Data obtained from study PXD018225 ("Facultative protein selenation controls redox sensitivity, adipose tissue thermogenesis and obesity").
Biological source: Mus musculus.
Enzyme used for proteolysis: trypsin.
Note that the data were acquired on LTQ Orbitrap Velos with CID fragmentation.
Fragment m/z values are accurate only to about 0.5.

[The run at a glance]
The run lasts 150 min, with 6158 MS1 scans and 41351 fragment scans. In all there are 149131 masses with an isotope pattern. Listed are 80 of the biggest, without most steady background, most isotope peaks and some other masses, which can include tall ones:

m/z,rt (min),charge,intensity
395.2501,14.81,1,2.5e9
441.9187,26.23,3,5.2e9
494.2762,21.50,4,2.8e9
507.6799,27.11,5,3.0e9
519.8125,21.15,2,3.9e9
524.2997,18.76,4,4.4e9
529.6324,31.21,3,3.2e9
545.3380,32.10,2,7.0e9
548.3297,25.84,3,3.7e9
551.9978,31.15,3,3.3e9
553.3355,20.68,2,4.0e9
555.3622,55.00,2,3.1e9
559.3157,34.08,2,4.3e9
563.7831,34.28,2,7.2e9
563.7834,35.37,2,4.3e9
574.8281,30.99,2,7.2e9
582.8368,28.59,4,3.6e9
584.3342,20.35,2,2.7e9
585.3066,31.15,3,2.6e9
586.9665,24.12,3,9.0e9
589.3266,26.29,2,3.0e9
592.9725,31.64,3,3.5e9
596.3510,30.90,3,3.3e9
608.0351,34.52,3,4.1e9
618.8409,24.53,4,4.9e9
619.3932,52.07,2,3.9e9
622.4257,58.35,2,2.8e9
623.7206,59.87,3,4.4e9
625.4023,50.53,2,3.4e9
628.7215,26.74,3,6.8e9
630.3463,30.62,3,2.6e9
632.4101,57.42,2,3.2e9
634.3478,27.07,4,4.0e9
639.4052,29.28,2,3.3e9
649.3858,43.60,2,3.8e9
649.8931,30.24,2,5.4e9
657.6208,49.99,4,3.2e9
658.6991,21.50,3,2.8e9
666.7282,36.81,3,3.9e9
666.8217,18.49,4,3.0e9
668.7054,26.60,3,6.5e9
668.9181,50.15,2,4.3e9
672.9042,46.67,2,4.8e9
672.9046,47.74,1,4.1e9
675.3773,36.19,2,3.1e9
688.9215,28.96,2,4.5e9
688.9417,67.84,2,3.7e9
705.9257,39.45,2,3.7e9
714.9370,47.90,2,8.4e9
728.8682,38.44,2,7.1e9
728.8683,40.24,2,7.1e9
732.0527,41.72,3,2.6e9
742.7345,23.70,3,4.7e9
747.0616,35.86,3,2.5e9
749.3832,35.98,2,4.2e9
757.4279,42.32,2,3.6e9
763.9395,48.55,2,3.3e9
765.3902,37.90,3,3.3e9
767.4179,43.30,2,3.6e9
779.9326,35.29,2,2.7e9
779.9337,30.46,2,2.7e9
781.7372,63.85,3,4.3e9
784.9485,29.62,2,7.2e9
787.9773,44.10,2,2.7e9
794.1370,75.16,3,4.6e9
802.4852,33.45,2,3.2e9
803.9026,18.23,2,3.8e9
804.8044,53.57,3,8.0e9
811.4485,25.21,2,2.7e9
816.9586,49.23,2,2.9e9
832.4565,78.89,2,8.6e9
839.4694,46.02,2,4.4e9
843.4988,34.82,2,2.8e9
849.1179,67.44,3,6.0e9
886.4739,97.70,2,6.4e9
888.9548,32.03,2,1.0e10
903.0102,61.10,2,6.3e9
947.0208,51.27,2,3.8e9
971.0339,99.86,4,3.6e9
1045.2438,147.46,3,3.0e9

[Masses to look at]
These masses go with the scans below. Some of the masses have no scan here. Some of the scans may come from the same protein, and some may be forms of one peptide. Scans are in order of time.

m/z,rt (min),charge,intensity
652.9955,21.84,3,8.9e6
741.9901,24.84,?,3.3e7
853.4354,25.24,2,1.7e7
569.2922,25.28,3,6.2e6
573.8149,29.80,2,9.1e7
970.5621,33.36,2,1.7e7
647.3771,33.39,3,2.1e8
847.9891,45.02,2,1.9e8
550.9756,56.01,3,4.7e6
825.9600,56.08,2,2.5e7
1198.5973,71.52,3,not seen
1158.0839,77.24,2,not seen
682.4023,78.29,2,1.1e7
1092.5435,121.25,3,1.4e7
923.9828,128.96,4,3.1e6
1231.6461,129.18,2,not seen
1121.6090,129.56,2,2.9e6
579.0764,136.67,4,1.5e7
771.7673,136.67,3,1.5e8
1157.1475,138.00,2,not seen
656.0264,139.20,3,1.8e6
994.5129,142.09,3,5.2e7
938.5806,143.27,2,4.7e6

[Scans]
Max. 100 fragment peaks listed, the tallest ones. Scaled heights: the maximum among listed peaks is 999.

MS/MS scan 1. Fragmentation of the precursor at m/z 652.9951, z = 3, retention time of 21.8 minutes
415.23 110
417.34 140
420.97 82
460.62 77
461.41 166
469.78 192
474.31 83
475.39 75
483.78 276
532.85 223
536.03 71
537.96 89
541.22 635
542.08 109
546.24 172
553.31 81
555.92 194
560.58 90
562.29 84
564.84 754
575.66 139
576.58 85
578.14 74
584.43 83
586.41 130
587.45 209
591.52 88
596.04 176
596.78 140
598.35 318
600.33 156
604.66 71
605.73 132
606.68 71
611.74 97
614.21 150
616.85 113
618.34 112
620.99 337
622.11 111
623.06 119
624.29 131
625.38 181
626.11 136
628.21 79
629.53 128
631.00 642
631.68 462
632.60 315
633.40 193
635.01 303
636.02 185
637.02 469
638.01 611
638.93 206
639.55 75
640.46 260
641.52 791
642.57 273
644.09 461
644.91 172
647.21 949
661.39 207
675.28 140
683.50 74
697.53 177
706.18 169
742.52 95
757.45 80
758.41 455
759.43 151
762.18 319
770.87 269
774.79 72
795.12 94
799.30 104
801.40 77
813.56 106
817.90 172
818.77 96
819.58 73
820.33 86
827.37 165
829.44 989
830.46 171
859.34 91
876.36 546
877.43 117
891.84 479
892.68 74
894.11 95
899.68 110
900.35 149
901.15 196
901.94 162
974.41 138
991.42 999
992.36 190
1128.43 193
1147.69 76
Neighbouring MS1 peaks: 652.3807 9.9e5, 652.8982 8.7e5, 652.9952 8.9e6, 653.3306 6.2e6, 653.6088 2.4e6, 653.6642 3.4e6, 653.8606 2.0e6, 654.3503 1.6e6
Identified fragments: 417.34 -> y_3 +LER, 546.24 -> y_4 +E, 675.28 -> y_5 +E, 762.18 -> y_6 +S, 876.36 -> y_7 +N, 991.42 -> y_8 +D, 1128.43 -> y_9 +H, 564.84 -> y_9^2+, 600.33 -> y_10^2+ +A, 742.52 -> y_13^2+ +LGN, 474.31 -> b_2 +[TMT6plex]-MI, 758.41 -> b_5 +LGN, 829.44 -> b_6 +A, 483.78 -> b_7^2+ +H, 541.22 -> b_8^2+ +D, 598.35 -> b_9^2+ +N, 770.87 -> b_12^2+ +SEE, 827.37 -> b_13^2+ +L, 891.84 -> b_14^2+ +E, 801.40 -> a_6, 647.21 -> p-18^3+, 759.43 -> b_5 M+1, 830.46 -> b_6 M+1, 877.43 -> y_7 M+1, 992.36 -> y_8 M+1
Best candidate: [TMT6plex]-MILGNAHDNSEELER
Posterior probability: 99%

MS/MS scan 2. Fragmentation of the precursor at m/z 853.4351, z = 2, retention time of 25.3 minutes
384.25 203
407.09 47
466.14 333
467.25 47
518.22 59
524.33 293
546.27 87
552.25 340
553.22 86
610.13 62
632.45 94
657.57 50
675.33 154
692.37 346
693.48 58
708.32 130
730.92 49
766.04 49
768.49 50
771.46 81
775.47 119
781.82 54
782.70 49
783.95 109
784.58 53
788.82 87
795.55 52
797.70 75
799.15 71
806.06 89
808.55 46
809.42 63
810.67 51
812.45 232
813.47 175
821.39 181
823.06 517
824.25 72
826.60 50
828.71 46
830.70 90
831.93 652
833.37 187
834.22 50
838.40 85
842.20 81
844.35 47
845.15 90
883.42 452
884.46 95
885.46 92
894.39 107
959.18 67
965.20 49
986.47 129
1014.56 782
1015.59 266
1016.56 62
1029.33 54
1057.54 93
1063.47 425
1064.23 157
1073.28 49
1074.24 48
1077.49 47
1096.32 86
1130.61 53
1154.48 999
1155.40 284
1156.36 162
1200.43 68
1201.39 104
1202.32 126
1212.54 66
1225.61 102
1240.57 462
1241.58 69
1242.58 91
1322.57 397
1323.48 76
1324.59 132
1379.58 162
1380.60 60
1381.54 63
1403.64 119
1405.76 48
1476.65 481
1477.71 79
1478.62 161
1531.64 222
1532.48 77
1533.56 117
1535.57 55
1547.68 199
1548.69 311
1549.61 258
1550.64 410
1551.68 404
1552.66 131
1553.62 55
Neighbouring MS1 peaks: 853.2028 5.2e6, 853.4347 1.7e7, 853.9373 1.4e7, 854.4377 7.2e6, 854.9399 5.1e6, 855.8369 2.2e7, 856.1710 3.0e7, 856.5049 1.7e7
Identified fragments: 466.14 -> y_3 +YQR, 692.37 -> y_5 +PE, 894.39 -> y_7 +AM, 1057.54 -> y_8 +Y, 1154.48 -> y_9 +P, 1225.61 -> y_10 +A, 1322.57 -> y_11 +P, 1379.58 -> y_12 +G, 384.25 -> b_2 +[TMT6plex]-PG, 552.25 -> b_4 +PA, 812.45 -> b_6 +PY, 883.42 -> b_7 +A, 1014.56 -> b_8 +M, 1240.57 -> b_10 +PE, 1403.64 -> b_11 +Y, 1531.64 -> b_12 +Q, 675.33 -> y_5-17, 524.33 -> a_4, 986.47 -> a_8, 1212.54 -> a_10, 844.35 -> p-18^2+, 467.25 -> y_3 M+1, 553.22 -> b_4 M+1, 693.48 -> y_5 M+1, 884.46 -> b_7 M+1, 1015.59 -> b_8 M+1, 1155.40 -> y_9 M+1, 1241.58 -> b_10 M+1, 1323.48 -> y_11 M+1, 1380.60 -> y_12 M+1, 1532.48 -> b_12 M+1
Best candidate: [TMT6plex]-PGPAPYAMPEYQR
Posterior probability: 99%

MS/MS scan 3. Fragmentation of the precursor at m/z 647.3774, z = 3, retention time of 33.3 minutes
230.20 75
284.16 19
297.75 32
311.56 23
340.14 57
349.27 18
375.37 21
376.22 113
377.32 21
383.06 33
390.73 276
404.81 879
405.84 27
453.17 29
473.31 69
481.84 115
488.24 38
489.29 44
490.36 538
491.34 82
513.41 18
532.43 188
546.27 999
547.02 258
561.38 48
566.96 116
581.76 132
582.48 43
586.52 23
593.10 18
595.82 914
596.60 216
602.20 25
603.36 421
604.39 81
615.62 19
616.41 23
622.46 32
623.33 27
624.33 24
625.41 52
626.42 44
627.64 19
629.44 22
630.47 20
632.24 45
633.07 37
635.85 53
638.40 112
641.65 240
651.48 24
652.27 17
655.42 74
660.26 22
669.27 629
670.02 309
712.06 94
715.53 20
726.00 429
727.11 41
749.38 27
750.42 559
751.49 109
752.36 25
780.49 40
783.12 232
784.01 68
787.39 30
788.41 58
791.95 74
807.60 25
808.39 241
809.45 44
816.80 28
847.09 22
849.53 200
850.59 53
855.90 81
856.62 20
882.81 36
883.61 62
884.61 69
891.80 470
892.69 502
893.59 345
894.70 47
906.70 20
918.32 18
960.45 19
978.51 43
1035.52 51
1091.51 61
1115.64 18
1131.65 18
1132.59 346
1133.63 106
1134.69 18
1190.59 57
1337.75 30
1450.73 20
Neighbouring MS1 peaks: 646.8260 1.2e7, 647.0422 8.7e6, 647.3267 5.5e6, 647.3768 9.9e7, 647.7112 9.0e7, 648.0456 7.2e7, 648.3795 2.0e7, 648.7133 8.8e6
Identified fragments: 376.22 -> y_1 +K[TMT6plex], 490.36 -> y_2 +N, 603.36 -> y_3 +L, 750.42 -> y_4 +F, 849.53 -> y_5 +V, 1091.51 -> b_7, 546.27 -> b_7^2+, 1190.59 -> b_8 +V, 595.82 -> b_8^2+, 1337.75 -> b_9 +F, 669.27 -> b_9^2+, 1450.73 -> b_10 +L, 726.00 -> b_10^2+, 783.12 -> b_11^2+ +N, 641.65 -> p-18^3+, 377.32 -> y_1 M+1, 491.34 -> y_2 M+1, 604.39 -> y_3 M+1, 751.49 -> y_4 M+1, 850.59 -> y_5 M+1
Best candidate: [TMT6plex]-REDGRFTVFLNK[TMT6plex]
Posterior probability: 90%

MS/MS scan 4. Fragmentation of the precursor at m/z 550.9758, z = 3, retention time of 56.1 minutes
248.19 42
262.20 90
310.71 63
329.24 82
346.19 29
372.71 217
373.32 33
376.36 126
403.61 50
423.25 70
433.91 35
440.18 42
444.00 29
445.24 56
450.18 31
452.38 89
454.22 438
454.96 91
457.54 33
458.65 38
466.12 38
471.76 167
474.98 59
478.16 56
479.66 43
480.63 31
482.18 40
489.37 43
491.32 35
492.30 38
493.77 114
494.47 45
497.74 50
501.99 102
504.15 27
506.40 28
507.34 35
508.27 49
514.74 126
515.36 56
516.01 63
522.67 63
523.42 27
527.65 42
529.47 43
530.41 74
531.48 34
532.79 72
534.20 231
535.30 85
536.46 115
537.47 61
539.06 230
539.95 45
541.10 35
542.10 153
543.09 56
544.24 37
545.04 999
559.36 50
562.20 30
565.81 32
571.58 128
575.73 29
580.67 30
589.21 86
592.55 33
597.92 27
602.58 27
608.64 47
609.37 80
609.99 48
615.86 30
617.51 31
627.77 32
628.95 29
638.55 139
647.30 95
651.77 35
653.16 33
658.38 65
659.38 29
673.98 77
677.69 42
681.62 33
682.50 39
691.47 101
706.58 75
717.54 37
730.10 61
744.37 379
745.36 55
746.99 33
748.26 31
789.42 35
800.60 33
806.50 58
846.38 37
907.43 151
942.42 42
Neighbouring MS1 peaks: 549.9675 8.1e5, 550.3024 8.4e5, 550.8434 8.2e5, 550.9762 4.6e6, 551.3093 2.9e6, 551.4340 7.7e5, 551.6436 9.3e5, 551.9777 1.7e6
Identified fragments: 534.20 -> y_4, 647.30 -> y_5 +L, 744.37 -> y_6 +P, 372.71 -> y_6^2+, 329.24 -> b_1 +[TMT6plex]-V, 262.20 -> b_3^2+ +PP, 691.47 -> b_5 +PA, 806.50 -> b_6 +D, 907.43 -> b_7 +T, 454.22 -> b_7^2+, 471.76 -> y_8-18^2+, 493.77 -> b_8-18^2+, 545.04 -> p-18^3+, 535.30 -> y_4 M+1, 745.36 -> y_6 M+1
Best candidate: [TMT6plex]-VPPPADTPLPFDR
Posterior probability: 99%

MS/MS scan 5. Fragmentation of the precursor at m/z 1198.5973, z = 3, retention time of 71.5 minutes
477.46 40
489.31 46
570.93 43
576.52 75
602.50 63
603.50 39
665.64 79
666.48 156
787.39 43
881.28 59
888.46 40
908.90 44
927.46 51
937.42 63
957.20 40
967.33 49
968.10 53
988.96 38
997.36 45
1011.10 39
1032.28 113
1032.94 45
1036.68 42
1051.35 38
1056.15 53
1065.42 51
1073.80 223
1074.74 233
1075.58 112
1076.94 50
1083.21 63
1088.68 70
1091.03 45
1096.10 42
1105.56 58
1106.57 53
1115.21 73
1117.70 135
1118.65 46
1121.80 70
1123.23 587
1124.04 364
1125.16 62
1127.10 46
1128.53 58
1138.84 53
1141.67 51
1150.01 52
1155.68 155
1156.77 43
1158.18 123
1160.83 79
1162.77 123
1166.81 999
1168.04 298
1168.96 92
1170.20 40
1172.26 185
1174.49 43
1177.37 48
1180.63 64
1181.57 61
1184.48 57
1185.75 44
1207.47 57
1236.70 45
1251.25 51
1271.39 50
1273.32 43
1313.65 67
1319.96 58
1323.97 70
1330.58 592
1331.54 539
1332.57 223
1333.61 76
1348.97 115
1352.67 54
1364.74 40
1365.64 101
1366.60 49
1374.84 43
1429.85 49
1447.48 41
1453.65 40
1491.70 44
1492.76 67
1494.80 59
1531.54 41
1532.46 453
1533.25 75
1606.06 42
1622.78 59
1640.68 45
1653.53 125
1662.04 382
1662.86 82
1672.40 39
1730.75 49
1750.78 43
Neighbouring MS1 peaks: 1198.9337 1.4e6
Identified fragments: 888.46 -> y_6, 1330.58 -> y_10, 1115.21 -> y_18^2+, 1653.53 -> y_27^2+, 937.42 -> b_7, 1364.74 -> b_10 +WQL, 1492.76 -> b_11 +Q, 1032.28 -> b_16^2+, 1162.77 -> y_19-18^2+, 1730.75 -> b_13-18, 1123.23 -> b_18-18^2+ or b_8, 1331.54 -> y_10 M+1
Best candidate: [TMT6plex]-GGVYAEMWQLQQQGQETVPEESK[TMT6plex]PQDTA at M+1
Posterior probability: 20%
Lower-ranked matches: [TMT6plex]-GGVYAEMWQLQQQGQ[Deamidated]ETVPEESK[TMT6plex]PQDTA (prob. 5%); [TMT6plex]-GGVYAEMWQLQQQ[Deamidated]GQETVPEESK[TMT6plex]PQDTA (prob. 5%)
Either deamidation, or the instrument picked a heavier isotope.

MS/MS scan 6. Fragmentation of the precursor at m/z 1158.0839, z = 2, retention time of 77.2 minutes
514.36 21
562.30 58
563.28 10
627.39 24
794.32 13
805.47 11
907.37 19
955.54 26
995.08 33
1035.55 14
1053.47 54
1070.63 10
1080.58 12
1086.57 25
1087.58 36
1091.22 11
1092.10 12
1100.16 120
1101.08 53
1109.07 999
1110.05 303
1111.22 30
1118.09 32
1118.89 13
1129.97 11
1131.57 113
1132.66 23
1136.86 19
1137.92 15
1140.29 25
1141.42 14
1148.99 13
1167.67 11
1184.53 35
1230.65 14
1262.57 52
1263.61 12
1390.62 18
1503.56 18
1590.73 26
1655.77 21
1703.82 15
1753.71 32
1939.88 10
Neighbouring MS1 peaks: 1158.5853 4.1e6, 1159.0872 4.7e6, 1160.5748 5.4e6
Identified fragments: 562.30 -> y_2 +WK[TMT6plex], 805.47 -> y_4 +QD, 1131.57 -> y_7 +PTQ, 1262.57 -> y_8 +M, 1590.73 -> y_11 +SLQ, 1053.47 -> b_7, 1184.53 -> b_8 +M, 1753.71 -> b_13, 1939.88 -> b_14 +W, 514.36 -> b_3-98, 627.39 -> b_4-98, 794.32 -> b_5-18, 907.37 -> b_6-18, 955.54 -> b_7-98, 1086.57 -> b_8-98, 1655.77 -> b_13-98, 1109.07 -> p-98^2+, 563.28 -> y_2 M+1, 1132.66 -> y_7 M+1
Best candidate: [TMT6plex]-S[Phospho]QSLSLQMPTQQDWK[TMT6plex]
Posterior probability: 60%
Lower-ranked matches: [TMT6plex]-SQS[Phospho]LSLQMPTQQDWK[TMT6plex] (prob. 40%)
The site of the modification is ambiguous.

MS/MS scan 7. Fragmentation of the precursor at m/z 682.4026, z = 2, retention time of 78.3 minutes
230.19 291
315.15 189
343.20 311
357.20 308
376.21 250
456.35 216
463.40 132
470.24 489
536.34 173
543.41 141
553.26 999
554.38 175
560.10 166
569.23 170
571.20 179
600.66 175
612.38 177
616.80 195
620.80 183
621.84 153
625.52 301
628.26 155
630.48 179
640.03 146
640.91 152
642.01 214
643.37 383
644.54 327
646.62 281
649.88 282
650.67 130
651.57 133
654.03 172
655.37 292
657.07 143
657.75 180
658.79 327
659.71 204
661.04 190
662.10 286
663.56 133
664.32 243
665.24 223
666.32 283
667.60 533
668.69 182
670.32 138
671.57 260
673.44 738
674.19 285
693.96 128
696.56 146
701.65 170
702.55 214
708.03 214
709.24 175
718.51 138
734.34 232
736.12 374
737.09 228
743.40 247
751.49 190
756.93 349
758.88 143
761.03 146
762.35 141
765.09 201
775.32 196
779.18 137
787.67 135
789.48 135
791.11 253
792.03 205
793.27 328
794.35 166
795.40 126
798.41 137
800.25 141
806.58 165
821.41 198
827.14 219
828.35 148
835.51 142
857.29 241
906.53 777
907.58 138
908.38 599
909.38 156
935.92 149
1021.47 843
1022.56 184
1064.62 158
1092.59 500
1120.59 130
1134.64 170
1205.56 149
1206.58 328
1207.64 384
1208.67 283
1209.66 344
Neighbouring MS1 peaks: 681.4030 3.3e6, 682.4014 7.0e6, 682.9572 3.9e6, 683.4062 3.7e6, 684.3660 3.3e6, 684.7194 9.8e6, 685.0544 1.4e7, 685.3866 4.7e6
Identified fragments: 571.20 -> y_4, 734.34 -> y_5 +Y, 821.41 -> y_6 +S, 908.38 -> y_7 +S, 1021.47 -> y_8 +L, 343.20 -> b_1 +[TMT6plex]-L, 456.35 -> b_2 +L, 543.41 -> b_3 +S, 793.27 -> b_5 +SY, 906.53 -> b_6 +L, 1092.59 -> b_7 +W, 612.38 -> b_4-18, 315.15 -> a_1, 673.44 -> p-18^2+, 794.35 -> b_5 M+1, 907.58 -> b_6 M+1, 909.38 -> y_7 M+1, 1022.56 -> y_8 M+1
Best candidate: [TMT6plex]-LLSSYLWPR
Posterior probability: 99%

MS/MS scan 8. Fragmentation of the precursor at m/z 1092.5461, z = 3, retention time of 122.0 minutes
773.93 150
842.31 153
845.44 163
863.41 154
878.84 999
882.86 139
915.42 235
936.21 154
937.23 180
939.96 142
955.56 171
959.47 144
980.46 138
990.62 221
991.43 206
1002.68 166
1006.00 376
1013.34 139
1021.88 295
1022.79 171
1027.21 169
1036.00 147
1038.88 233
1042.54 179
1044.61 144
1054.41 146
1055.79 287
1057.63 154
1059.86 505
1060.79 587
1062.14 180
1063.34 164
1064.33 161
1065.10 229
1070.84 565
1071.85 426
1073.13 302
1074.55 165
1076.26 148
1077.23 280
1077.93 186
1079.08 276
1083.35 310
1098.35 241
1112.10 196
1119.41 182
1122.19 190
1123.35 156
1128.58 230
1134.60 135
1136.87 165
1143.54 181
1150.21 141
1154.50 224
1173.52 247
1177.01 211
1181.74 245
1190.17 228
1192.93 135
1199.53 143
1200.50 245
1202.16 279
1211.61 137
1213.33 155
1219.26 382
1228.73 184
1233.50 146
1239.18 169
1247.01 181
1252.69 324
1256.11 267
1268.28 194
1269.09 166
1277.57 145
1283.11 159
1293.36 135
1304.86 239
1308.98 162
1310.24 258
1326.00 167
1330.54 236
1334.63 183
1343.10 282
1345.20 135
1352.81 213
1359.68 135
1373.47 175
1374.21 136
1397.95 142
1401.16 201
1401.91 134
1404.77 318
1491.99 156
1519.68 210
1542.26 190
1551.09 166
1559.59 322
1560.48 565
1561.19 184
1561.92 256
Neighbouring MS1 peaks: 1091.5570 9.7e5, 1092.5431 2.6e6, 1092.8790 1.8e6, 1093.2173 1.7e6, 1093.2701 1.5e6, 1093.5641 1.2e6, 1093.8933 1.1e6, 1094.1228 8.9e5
Identified fragments: 878.84 -> y_16^2+, 936.21 -> y_17^2+ +D, 1036.00 -> y_19^2+ +AE, 990.62 -> b_7, 1404.77 -> b_11, 1519.68 -> b_12 +D
Best candidate: [TMT6plex]-TMTQSLVTLAEDNMAFFSSQGPGETARR at M+1
Posterior probability: 40%

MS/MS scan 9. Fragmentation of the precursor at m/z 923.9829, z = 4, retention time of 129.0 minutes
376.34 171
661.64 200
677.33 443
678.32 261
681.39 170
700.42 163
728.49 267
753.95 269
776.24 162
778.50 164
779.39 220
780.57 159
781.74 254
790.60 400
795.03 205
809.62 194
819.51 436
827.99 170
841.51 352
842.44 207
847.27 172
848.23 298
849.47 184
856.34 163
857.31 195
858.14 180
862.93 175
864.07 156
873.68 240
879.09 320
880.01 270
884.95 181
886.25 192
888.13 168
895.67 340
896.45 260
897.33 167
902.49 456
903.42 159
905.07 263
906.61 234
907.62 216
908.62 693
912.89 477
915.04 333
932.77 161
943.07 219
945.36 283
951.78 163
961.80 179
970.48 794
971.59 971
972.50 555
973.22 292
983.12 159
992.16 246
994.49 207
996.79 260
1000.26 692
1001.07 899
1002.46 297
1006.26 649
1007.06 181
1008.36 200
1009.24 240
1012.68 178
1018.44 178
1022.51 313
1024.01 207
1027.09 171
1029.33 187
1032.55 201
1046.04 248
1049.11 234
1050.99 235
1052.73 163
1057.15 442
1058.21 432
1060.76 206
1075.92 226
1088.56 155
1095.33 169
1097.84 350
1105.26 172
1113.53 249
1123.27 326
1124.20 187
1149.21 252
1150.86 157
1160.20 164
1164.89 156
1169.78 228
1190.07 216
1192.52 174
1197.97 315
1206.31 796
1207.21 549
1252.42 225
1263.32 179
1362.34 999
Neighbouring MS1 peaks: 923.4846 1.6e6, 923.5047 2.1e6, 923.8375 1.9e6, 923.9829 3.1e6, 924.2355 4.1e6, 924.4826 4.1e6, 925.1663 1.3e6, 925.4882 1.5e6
Identified fragments: 677.33 -> y_6, 778.50 -> y_7 +T, 1008.36 -> y_9 +TE, 1123.27 -> y_10 +D, 1000.26 -> y_18^2+, 1057.15 -> y_19^2+ +L, 1113.53 -> y_20^2+ +L, 1206.31 -> y_22^2+ +GQ, 728.49 -> b_5, 841.51 -> b_6 +L, 970.48 -> b_7 +E, 1029.33 -> b_18^2+, 1097.84 -> b_19^2+ +H, 819.51 -> b_21^3+ +FD, 895.67 -> b_23^3+ +LD, 842.44 -> b_6 M+1, 1124.20 -> y_10 M+1
Best candidate: [TMT6plex]-EQALGLEPTLGQLLGVAHHFDLDTETPANGYR at M+1
Posterior probability: 85%

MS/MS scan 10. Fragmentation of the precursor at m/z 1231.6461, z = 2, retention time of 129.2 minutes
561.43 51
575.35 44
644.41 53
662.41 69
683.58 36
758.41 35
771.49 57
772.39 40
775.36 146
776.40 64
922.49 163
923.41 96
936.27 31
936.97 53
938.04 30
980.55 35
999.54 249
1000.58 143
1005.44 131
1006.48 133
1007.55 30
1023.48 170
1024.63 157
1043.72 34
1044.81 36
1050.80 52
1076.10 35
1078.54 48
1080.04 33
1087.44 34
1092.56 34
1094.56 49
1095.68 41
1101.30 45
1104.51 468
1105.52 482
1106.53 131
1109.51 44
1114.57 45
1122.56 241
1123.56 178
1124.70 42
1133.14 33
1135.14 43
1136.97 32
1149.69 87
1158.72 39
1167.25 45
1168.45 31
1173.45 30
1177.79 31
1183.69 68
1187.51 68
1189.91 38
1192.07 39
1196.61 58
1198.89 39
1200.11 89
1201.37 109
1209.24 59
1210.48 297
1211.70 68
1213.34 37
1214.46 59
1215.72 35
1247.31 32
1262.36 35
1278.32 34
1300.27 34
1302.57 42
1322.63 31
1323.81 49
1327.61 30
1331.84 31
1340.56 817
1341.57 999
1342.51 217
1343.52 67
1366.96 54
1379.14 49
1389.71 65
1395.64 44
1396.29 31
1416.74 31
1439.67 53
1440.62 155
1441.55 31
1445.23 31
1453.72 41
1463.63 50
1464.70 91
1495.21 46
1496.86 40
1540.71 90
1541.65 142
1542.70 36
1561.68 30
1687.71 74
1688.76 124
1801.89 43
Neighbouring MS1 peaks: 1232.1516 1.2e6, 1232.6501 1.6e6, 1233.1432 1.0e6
Identified fragments: 561.43 -> y_3 +GQK[TMT6plex], 771.49 -> y_5 +PI, 999.54 -> y_6 +C[Nethylmaleimide], 1114.57 -> y_7 +D, 1340.56 -> y_9 +PE, 1439.67 -> y_10 +V, 1540.71 -> y_11 +T, 1687.71 -> y_12 +F, 575.35 -> b_3 +[TMT6plex]-DVM, 775.36 -> b_5 +SL, 922.49 -> b_6 +F, 1023.48 -> b_7 +T, 1122.56 -> b_8 +V, 1463.63 -> b_11 +PED, 1322.63 -> y_9-18, 1005.44 -> b_7-18, 1006.48 -> b_7-17, 1104.51 -> b_8-18, 1105.52 -> b_8-17, 1094.56 -> a_8, 776.40 -> b_5 M+1, 923.41 -> b_6 M+1, 1000.58 -> y_6 M+1, 1007.55 -> b_7-17 M+1, 1106.53 -> b_8-17 M+1, 1123.56 -> b_8 M+1
Best candidate: [TMT6plex]-DVMSLFTVPEDC[Nethylmaleimide]PIGQK[TMT6plex]
Posterior probability: 99%

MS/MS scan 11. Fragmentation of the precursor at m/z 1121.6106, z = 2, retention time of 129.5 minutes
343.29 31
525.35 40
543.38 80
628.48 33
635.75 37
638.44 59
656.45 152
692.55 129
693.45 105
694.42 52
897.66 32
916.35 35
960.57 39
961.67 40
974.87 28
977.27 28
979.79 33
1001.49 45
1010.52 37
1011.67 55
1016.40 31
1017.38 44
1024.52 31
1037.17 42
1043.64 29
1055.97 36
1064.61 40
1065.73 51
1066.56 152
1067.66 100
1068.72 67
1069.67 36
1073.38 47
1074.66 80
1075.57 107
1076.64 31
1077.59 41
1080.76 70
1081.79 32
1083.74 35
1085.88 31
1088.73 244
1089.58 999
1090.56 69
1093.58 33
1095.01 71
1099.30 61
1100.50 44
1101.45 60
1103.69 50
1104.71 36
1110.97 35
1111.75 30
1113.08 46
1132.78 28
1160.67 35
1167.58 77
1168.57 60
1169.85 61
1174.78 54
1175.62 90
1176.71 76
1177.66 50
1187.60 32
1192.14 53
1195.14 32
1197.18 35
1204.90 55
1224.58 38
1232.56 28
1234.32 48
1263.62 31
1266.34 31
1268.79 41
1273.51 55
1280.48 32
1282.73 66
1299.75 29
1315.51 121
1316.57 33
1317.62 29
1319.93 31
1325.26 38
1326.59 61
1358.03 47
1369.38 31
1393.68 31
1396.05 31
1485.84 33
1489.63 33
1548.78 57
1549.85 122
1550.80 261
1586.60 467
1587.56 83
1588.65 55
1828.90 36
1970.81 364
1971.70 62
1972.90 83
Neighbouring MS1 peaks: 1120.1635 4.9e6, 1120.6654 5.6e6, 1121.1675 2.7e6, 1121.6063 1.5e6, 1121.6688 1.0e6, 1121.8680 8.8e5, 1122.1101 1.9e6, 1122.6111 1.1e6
Identified fragments: 916.35 -> y_8, 1263.62 -> y_11 +AFE, 1489.63 -> y_13 +PE, 1586.60 -> y_14 +P, 343.29 -> b_1 +[TMT6plex]-L, 543.38 -> b_3 +LS, 656.45 -> b_4 +L, 1326.59 -> b_10, 1970.81 -> b_16, 1175.62 -> y_10-17, 525.35 -> b_3-18, 638.44 -> b_4-18, 961.67 -> b_7-18, 628.48 -> a_4, 1176.71 -> y_10-17 M+1, 1587.56 -> y_14 M+1, 1971.70 -> b_16 M+1
Best candidate: [TMT6plex]-LLSLPPEAFEMPLTSDPR
Posterior probability: 90%

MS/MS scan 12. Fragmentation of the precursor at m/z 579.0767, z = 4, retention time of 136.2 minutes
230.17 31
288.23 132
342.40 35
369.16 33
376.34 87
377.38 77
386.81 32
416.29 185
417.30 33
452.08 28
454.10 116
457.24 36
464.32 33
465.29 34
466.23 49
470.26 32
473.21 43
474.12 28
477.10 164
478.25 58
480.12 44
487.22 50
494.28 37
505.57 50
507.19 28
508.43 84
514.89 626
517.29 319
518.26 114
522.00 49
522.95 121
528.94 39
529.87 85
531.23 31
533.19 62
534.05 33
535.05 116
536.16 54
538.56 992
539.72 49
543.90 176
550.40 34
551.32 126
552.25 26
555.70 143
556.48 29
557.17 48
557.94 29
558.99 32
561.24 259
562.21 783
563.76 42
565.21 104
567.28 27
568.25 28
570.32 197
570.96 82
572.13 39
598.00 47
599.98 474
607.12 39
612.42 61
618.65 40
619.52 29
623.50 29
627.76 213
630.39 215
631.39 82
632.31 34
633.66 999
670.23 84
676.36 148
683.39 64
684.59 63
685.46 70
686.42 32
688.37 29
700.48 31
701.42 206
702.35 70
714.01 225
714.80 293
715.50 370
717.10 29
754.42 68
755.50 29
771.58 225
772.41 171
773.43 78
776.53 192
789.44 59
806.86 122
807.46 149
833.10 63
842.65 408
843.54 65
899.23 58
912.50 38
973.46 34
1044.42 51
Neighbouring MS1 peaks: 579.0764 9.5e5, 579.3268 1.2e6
Identified fragments: 288.23 -> y_2 +LR, 416.29 -> y_3 +Q, 517.29 -> y_4 +T, 630.39 -> y_5 +L, 701.42 -> y_6 +A, 633.66 -> b_10^2+, 714.80 -> b_11^2+ +Y, 771.58 -> b_12^2+ +L, 806.86 -> b_13^2+ +A, 842.65 -> b_14^2+ +A, 612.42 -> y_5-18, 683.39 -> y_6-18, 754.42 -> y_7-18, 551.32 -> y_10-18^2+, 417.30 -> y_3 M+1, 518.26 -> y_4 M+1, 631.39 -> y_5 M+1, 702.35 -> y_6 M+1
Best candidate: [TMT6plex]-ASHNLAELEAYLAALTQLR
Posterior probability: 99%

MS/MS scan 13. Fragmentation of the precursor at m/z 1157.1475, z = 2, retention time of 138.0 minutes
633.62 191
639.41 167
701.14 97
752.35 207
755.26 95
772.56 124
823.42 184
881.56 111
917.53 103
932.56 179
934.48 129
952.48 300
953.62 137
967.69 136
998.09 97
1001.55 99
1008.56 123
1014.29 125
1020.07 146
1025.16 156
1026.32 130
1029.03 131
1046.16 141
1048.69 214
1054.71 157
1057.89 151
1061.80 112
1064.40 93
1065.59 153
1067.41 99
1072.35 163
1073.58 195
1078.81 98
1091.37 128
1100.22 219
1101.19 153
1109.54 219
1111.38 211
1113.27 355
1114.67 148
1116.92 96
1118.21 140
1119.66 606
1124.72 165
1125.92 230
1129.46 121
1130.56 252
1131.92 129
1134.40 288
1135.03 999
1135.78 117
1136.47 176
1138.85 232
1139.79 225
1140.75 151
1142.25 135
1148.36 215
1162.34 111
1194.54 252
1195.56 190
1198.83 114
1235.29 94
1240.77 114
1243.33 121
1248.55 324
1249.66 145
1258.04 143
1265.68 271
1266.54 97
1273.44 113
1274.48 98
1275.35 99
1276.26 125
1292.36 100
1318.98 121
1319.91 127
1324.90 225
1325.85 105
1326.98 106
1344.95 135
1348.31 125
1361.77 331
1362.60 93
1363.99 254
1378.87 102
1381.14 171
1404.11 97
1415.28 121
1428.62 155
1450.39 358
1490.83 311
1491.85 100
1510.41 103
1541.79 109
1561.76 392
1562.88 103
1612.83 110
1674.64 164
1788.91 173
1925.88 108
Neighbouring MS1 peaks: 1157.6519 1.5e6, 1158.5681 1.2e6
Identified fragments: 1048.69 -> y_9, 1119.66 -> y_10 +A, 1248.55 -> y_11 +E, 1361.77 -> y_12 +L, 1490.83 -> y_13 +E, 1561.76 -> y_14 +A, 1788.91 -> y_16 +NL, 1925.88 -> y_17 +H, 639.41 -> b_4, 752.35 -> b_5 +L, 823.42 -> b_6 +A, 952.48 -> b_7 +E, 1065.59 -> b_8 +L, 1194.54 -> b_9 +E, 1265.68 -> b_10 +A, 1428.62 -> b_11 +Y, 1541.79 -> b_12 +L, 1612.83 -> b_13 +A, 934.48 -> b_7-18, 772.56 -> y_7 or y_14-18^2+, 1148.36 -> p-18^2+, 953.62 -> b_7 M+1, 1195.56 -> b_9 M+1, 1249.66 -> y_11 M+1, 1266.54 -> b_10 M+1, 1362.60 -> y_12 M+1, 1491.85 -> y_13 M+1, 1562.88 -> y_14 M+1
Best candidate: [TMT6plex]-ASHNLAELEAYLAALTQLR
Posterior probability: 99%

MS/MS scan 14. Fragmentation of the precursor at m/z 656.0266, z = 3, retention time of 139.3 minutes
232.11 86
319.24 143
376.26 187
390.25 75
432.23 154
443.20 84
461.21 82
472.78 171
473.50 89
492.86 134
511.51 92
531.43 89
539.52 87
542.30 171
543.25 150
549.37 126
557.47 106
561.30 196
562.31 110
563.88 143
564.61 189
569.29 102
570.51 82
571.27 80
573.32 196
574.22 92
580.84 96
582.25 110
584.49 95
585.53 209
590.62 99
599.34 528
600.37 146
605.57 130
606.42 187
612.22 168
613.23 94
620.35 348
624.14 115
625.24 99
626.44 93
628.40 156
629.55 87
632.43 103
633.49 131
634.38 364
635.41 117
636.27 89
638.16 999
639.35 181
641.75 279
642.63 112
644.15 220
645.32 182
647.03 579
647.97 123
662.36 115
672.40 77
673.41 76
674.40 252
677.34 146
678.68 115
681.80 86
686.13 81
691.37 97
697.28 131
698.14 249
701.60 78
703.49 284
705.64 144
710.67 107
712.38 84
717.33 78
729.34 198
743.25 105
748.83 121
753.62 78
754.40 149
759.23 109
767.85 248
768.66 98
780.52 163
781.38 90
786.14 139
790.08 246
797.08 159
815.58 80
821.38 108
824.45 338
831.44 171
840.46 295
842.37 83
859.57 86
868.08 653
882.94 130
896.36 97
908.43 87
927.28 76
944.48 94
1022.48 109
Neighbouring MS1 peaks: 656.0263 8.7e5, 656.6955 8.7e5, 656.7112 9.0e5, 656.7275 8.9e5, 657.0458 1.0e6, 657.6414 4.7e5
Identified fragments: 232.11 -> y_2 +GR, 319.24 -> y_3 +S, 432.23 -> y_4 +L, 561.30 -> y_5 +E, 674.40 -> y_6 +L, 821.38 -> y_7 +F, 908.43 -> y_8 +S, 1022.48 -> y_9 +N, 831.44 -> b_6, 944.48 -> b_7 +L, 573.32 -> b_9^2+ +NS, 647.03 -> b_10^2+ +F, 703.49 -> b_11^2+ +L, 824.45 -> b_13^2+ +EL, 868.08 -> b_14^2+ +S, 638.16 -> b_10-18^2+
Best candidate: [TMT6plex]-LGASSWLNSFLELSGR
Posterior probability: 90%

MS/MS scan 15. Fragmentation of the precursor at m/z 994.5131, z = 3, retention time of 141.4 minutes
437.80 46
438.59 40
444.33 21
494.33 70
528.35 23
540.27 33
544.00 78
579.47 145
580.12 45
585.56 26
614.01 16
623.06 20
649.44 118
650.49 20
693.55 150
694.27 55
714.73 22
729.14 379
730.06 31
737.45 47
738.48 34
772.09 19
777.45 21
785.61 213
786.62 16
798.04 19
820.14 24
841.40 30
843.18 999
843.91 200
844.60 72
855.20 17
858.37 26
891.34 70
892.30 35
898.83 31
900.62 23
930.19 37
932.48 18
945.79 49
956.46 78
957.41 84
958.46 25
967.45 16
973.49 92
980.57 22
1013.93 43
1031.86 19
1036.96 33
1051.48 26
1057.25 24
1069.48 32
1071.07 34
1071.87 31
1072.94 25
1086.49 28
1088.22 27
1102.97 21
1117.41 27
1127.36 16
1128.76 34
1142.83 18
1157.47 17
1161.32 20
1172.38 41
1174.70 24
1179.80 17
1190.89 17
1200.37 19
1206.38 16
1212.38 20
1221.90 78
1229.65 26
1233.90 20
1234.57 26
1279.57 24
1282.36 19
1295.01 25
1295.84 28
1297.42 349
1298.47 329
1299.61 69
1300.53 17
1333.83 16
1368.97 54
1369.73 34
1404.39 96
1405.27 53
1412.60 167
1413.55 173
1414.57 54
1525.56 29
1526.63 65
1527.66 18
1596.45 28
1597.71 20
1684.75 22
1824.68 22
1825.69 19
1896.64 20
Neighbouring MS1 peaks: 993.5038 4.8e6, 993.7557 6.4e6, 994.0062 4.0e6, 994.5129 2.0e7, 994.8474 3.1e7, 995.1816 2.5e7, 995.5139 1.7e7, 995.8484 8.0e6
Identified fragments: 540.27 -> y_4, 841.40 -> y_7 +DSV, 956.46 -> y_8 +D, 1069.48 -> y_9 +L, 1297.42 -> y_11 +PM, 649.44 -> y_11^2+, 1412.60 -> y_12 +D, 1525.56 -> y_13 +L, 1824.68 -> y_15 +C[Nethylmaleimide]A, 444.33 -> b_2 +[TMT6plex]-TL, 737.45 -> b_5 +PPV, 437.80 -> b_6^2+ +H, 494.33 -> b_7^2+ +L, 579.47 -> b_9^2+ +VA, 693.55 -> b_10^2+ +C[Nethylmaleimide], 729.14 -> b_11^2+ +A, 785.61 -> b_12^2+ +L, 843.18 -> b_13^2+ +D, 957.41 -> b_15^2+ +PM, 1071.07 -> b_17^2+ +LD, 1128.76 -> b_18^2+ +D, 1221.90 -> b_20^2+ +SV, 1404.39 -> b_23^2+ +M[Oxidation]FA, 1051.48 -> y_9-18, 1279.57 -> y_11-18, 1298.47 -> y_11 M+1, 1413.55 -> y_12 M+1, 1825.69 -> y_15 M+1
Best candidate: [TMT6plex]-TLPPVHLVAC[Nethylmaleimide]ALDPMLDDSVM[Oxidation]FAR
Posterior probability: 99%

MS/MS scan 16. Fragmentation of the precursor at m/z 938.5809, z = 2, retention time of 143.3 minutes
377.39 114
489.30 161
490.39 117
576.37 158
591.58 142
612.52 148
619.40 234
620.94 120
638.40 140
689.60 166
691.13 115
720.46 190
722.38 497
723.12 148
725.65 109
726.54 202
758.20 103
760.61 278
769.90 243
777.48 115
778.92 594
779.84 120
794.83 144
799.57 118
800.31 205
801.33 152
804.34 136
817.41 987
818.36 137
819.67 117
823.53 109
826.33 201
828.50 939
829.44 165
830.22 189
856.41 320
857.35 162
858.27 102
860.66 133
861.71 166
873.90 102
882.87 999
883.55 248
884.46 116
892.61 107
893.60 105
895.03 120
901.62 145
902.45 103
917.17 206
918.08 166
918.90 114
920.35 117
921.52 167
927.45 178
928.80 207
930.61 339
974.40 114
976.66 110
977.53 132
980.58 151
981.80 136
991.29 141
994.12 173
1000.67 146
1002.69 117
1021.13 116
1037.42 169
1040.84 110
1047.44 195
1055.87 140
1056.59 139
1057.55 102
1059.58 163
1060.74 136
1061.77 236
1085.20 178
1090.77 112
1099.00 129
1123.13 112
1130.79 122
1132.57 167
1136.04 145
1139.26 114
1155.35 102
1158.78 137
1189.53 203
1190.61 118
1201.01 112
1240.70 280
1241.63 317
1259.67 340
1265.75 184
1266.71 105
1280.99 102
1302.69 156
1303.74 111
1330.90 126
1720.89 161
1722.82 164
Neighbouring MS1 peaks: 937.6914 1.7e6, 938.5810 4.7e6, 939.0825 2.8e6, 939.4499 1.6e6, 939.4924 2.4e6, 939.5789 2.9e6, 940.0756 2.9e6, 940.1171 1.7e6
Identified fragments: no ion series assigned
Best candidate: no reliable match

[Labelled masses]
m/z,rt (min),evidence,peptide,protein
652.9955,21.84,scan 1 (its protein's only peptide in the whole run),[TMT6plex]-MILGNAHDNSEELER,Ankrd44 (rests on one peptide)
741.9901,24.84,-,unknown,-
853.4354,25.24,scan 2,[TMT6plex]-PGPAPYAMPEYQR,Ampd3
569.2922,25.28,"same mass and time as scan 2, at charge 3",[TMT6plex]-PGPAPYAMPEYQR,Ampd3
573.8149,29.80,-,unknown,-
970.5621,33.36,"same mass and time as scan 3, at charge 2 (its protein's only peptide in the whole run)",[TMT6plex]-REDGRFTVFLNK[TMT6plex],TRAV19 (rests on one peptide)
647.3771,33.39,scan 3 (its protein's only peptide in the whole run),[TMT6plex]-REDGRFTVFLNK[TMT6plex],TRAV19 (rests on one peptide)
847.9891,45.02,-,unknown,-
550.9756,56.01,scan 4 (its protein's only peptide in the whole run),[TMT6plex]-VPPPADTPLPFDR,C1qtnf5 (rests on one peptide)
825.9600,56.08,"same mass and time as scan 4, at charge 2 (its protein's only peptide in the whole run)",[TMT6plex]-VPPPADTPLPFDR,C1qtnf5 (rests on one peptide)
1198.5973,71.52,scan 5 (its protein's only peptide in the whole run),[TMT6plex]-GGVYAEMWQLQQQGQETVPEESK[TMT6plex]PQDTA at M+1 (only a guess),"Abcb6, if the peptide is right (rests on one peptide)"
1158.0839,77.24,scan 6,[TMT6plex]-S[Phospho]QSLSLQMPTQQDWK[TMT6plex] (site uncertain),Ampd3
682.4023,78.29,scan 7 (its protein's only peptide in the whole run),[TMT6plex]-LLSSYLWPR,Abcb6 (rests on one peptide)
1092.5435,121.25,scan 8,[TMT6plex]-TMTQSLVTLAEDNMAFFSSQGPGETARR at M+1 (only a guess),"Lipe, if the peptide is right"
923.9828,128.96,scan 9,[TMT6plex]-EQALGLEPTLGQLLGVAHHFDLDTETPANGYR at M+1,Lipe
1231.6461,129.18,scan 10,[TMT6plex]-DVMSLFTVPEDC[Nethylmaleimide]PIGQK[TMT6plex],Ampd3
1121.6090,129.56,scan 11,[TMT6plex]-LLSLPPEAFEMPLTSDPR,Lipe
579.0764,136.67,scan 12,[TMT6plex]-ASHNLAELEAYLAALTQLR,Lipe
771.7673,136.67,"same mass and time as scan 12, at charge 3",[TMT6plex]-ASHNLAELEAYLAALTQLR,Lipe
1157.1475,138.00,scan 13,[TMT6plex]-ASHNLAELEAYLAALTQLR,Lipe
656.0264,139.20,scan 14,[TMT6plex]-LGASSWLNSFLELSGR,Lipe
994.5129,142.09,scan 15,[TMT6plex]-TLPPVHLVAC[Nethylmaleimide]ALDPMLDDSVM[Oxidation]FAR,Lipe
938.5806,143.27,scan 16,unknown,-

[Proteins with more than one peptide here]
- Scans 2, 6 and 10: 3 peptides of AMP deaminase 3 (Ampd3, O08739). These scans cover residues 36-52, 83-97 and 120-132 of its 766 residues.
- Scans 9, 11, 12, 13, 14 and 15: 5 peptides of Hormone-sensitive lipase (Lipe, P54310). These scans cover residues 42-73, 104-122, 266-283, 520-535 and 682-705 of its 759 residues. Scan 8 may belong here too.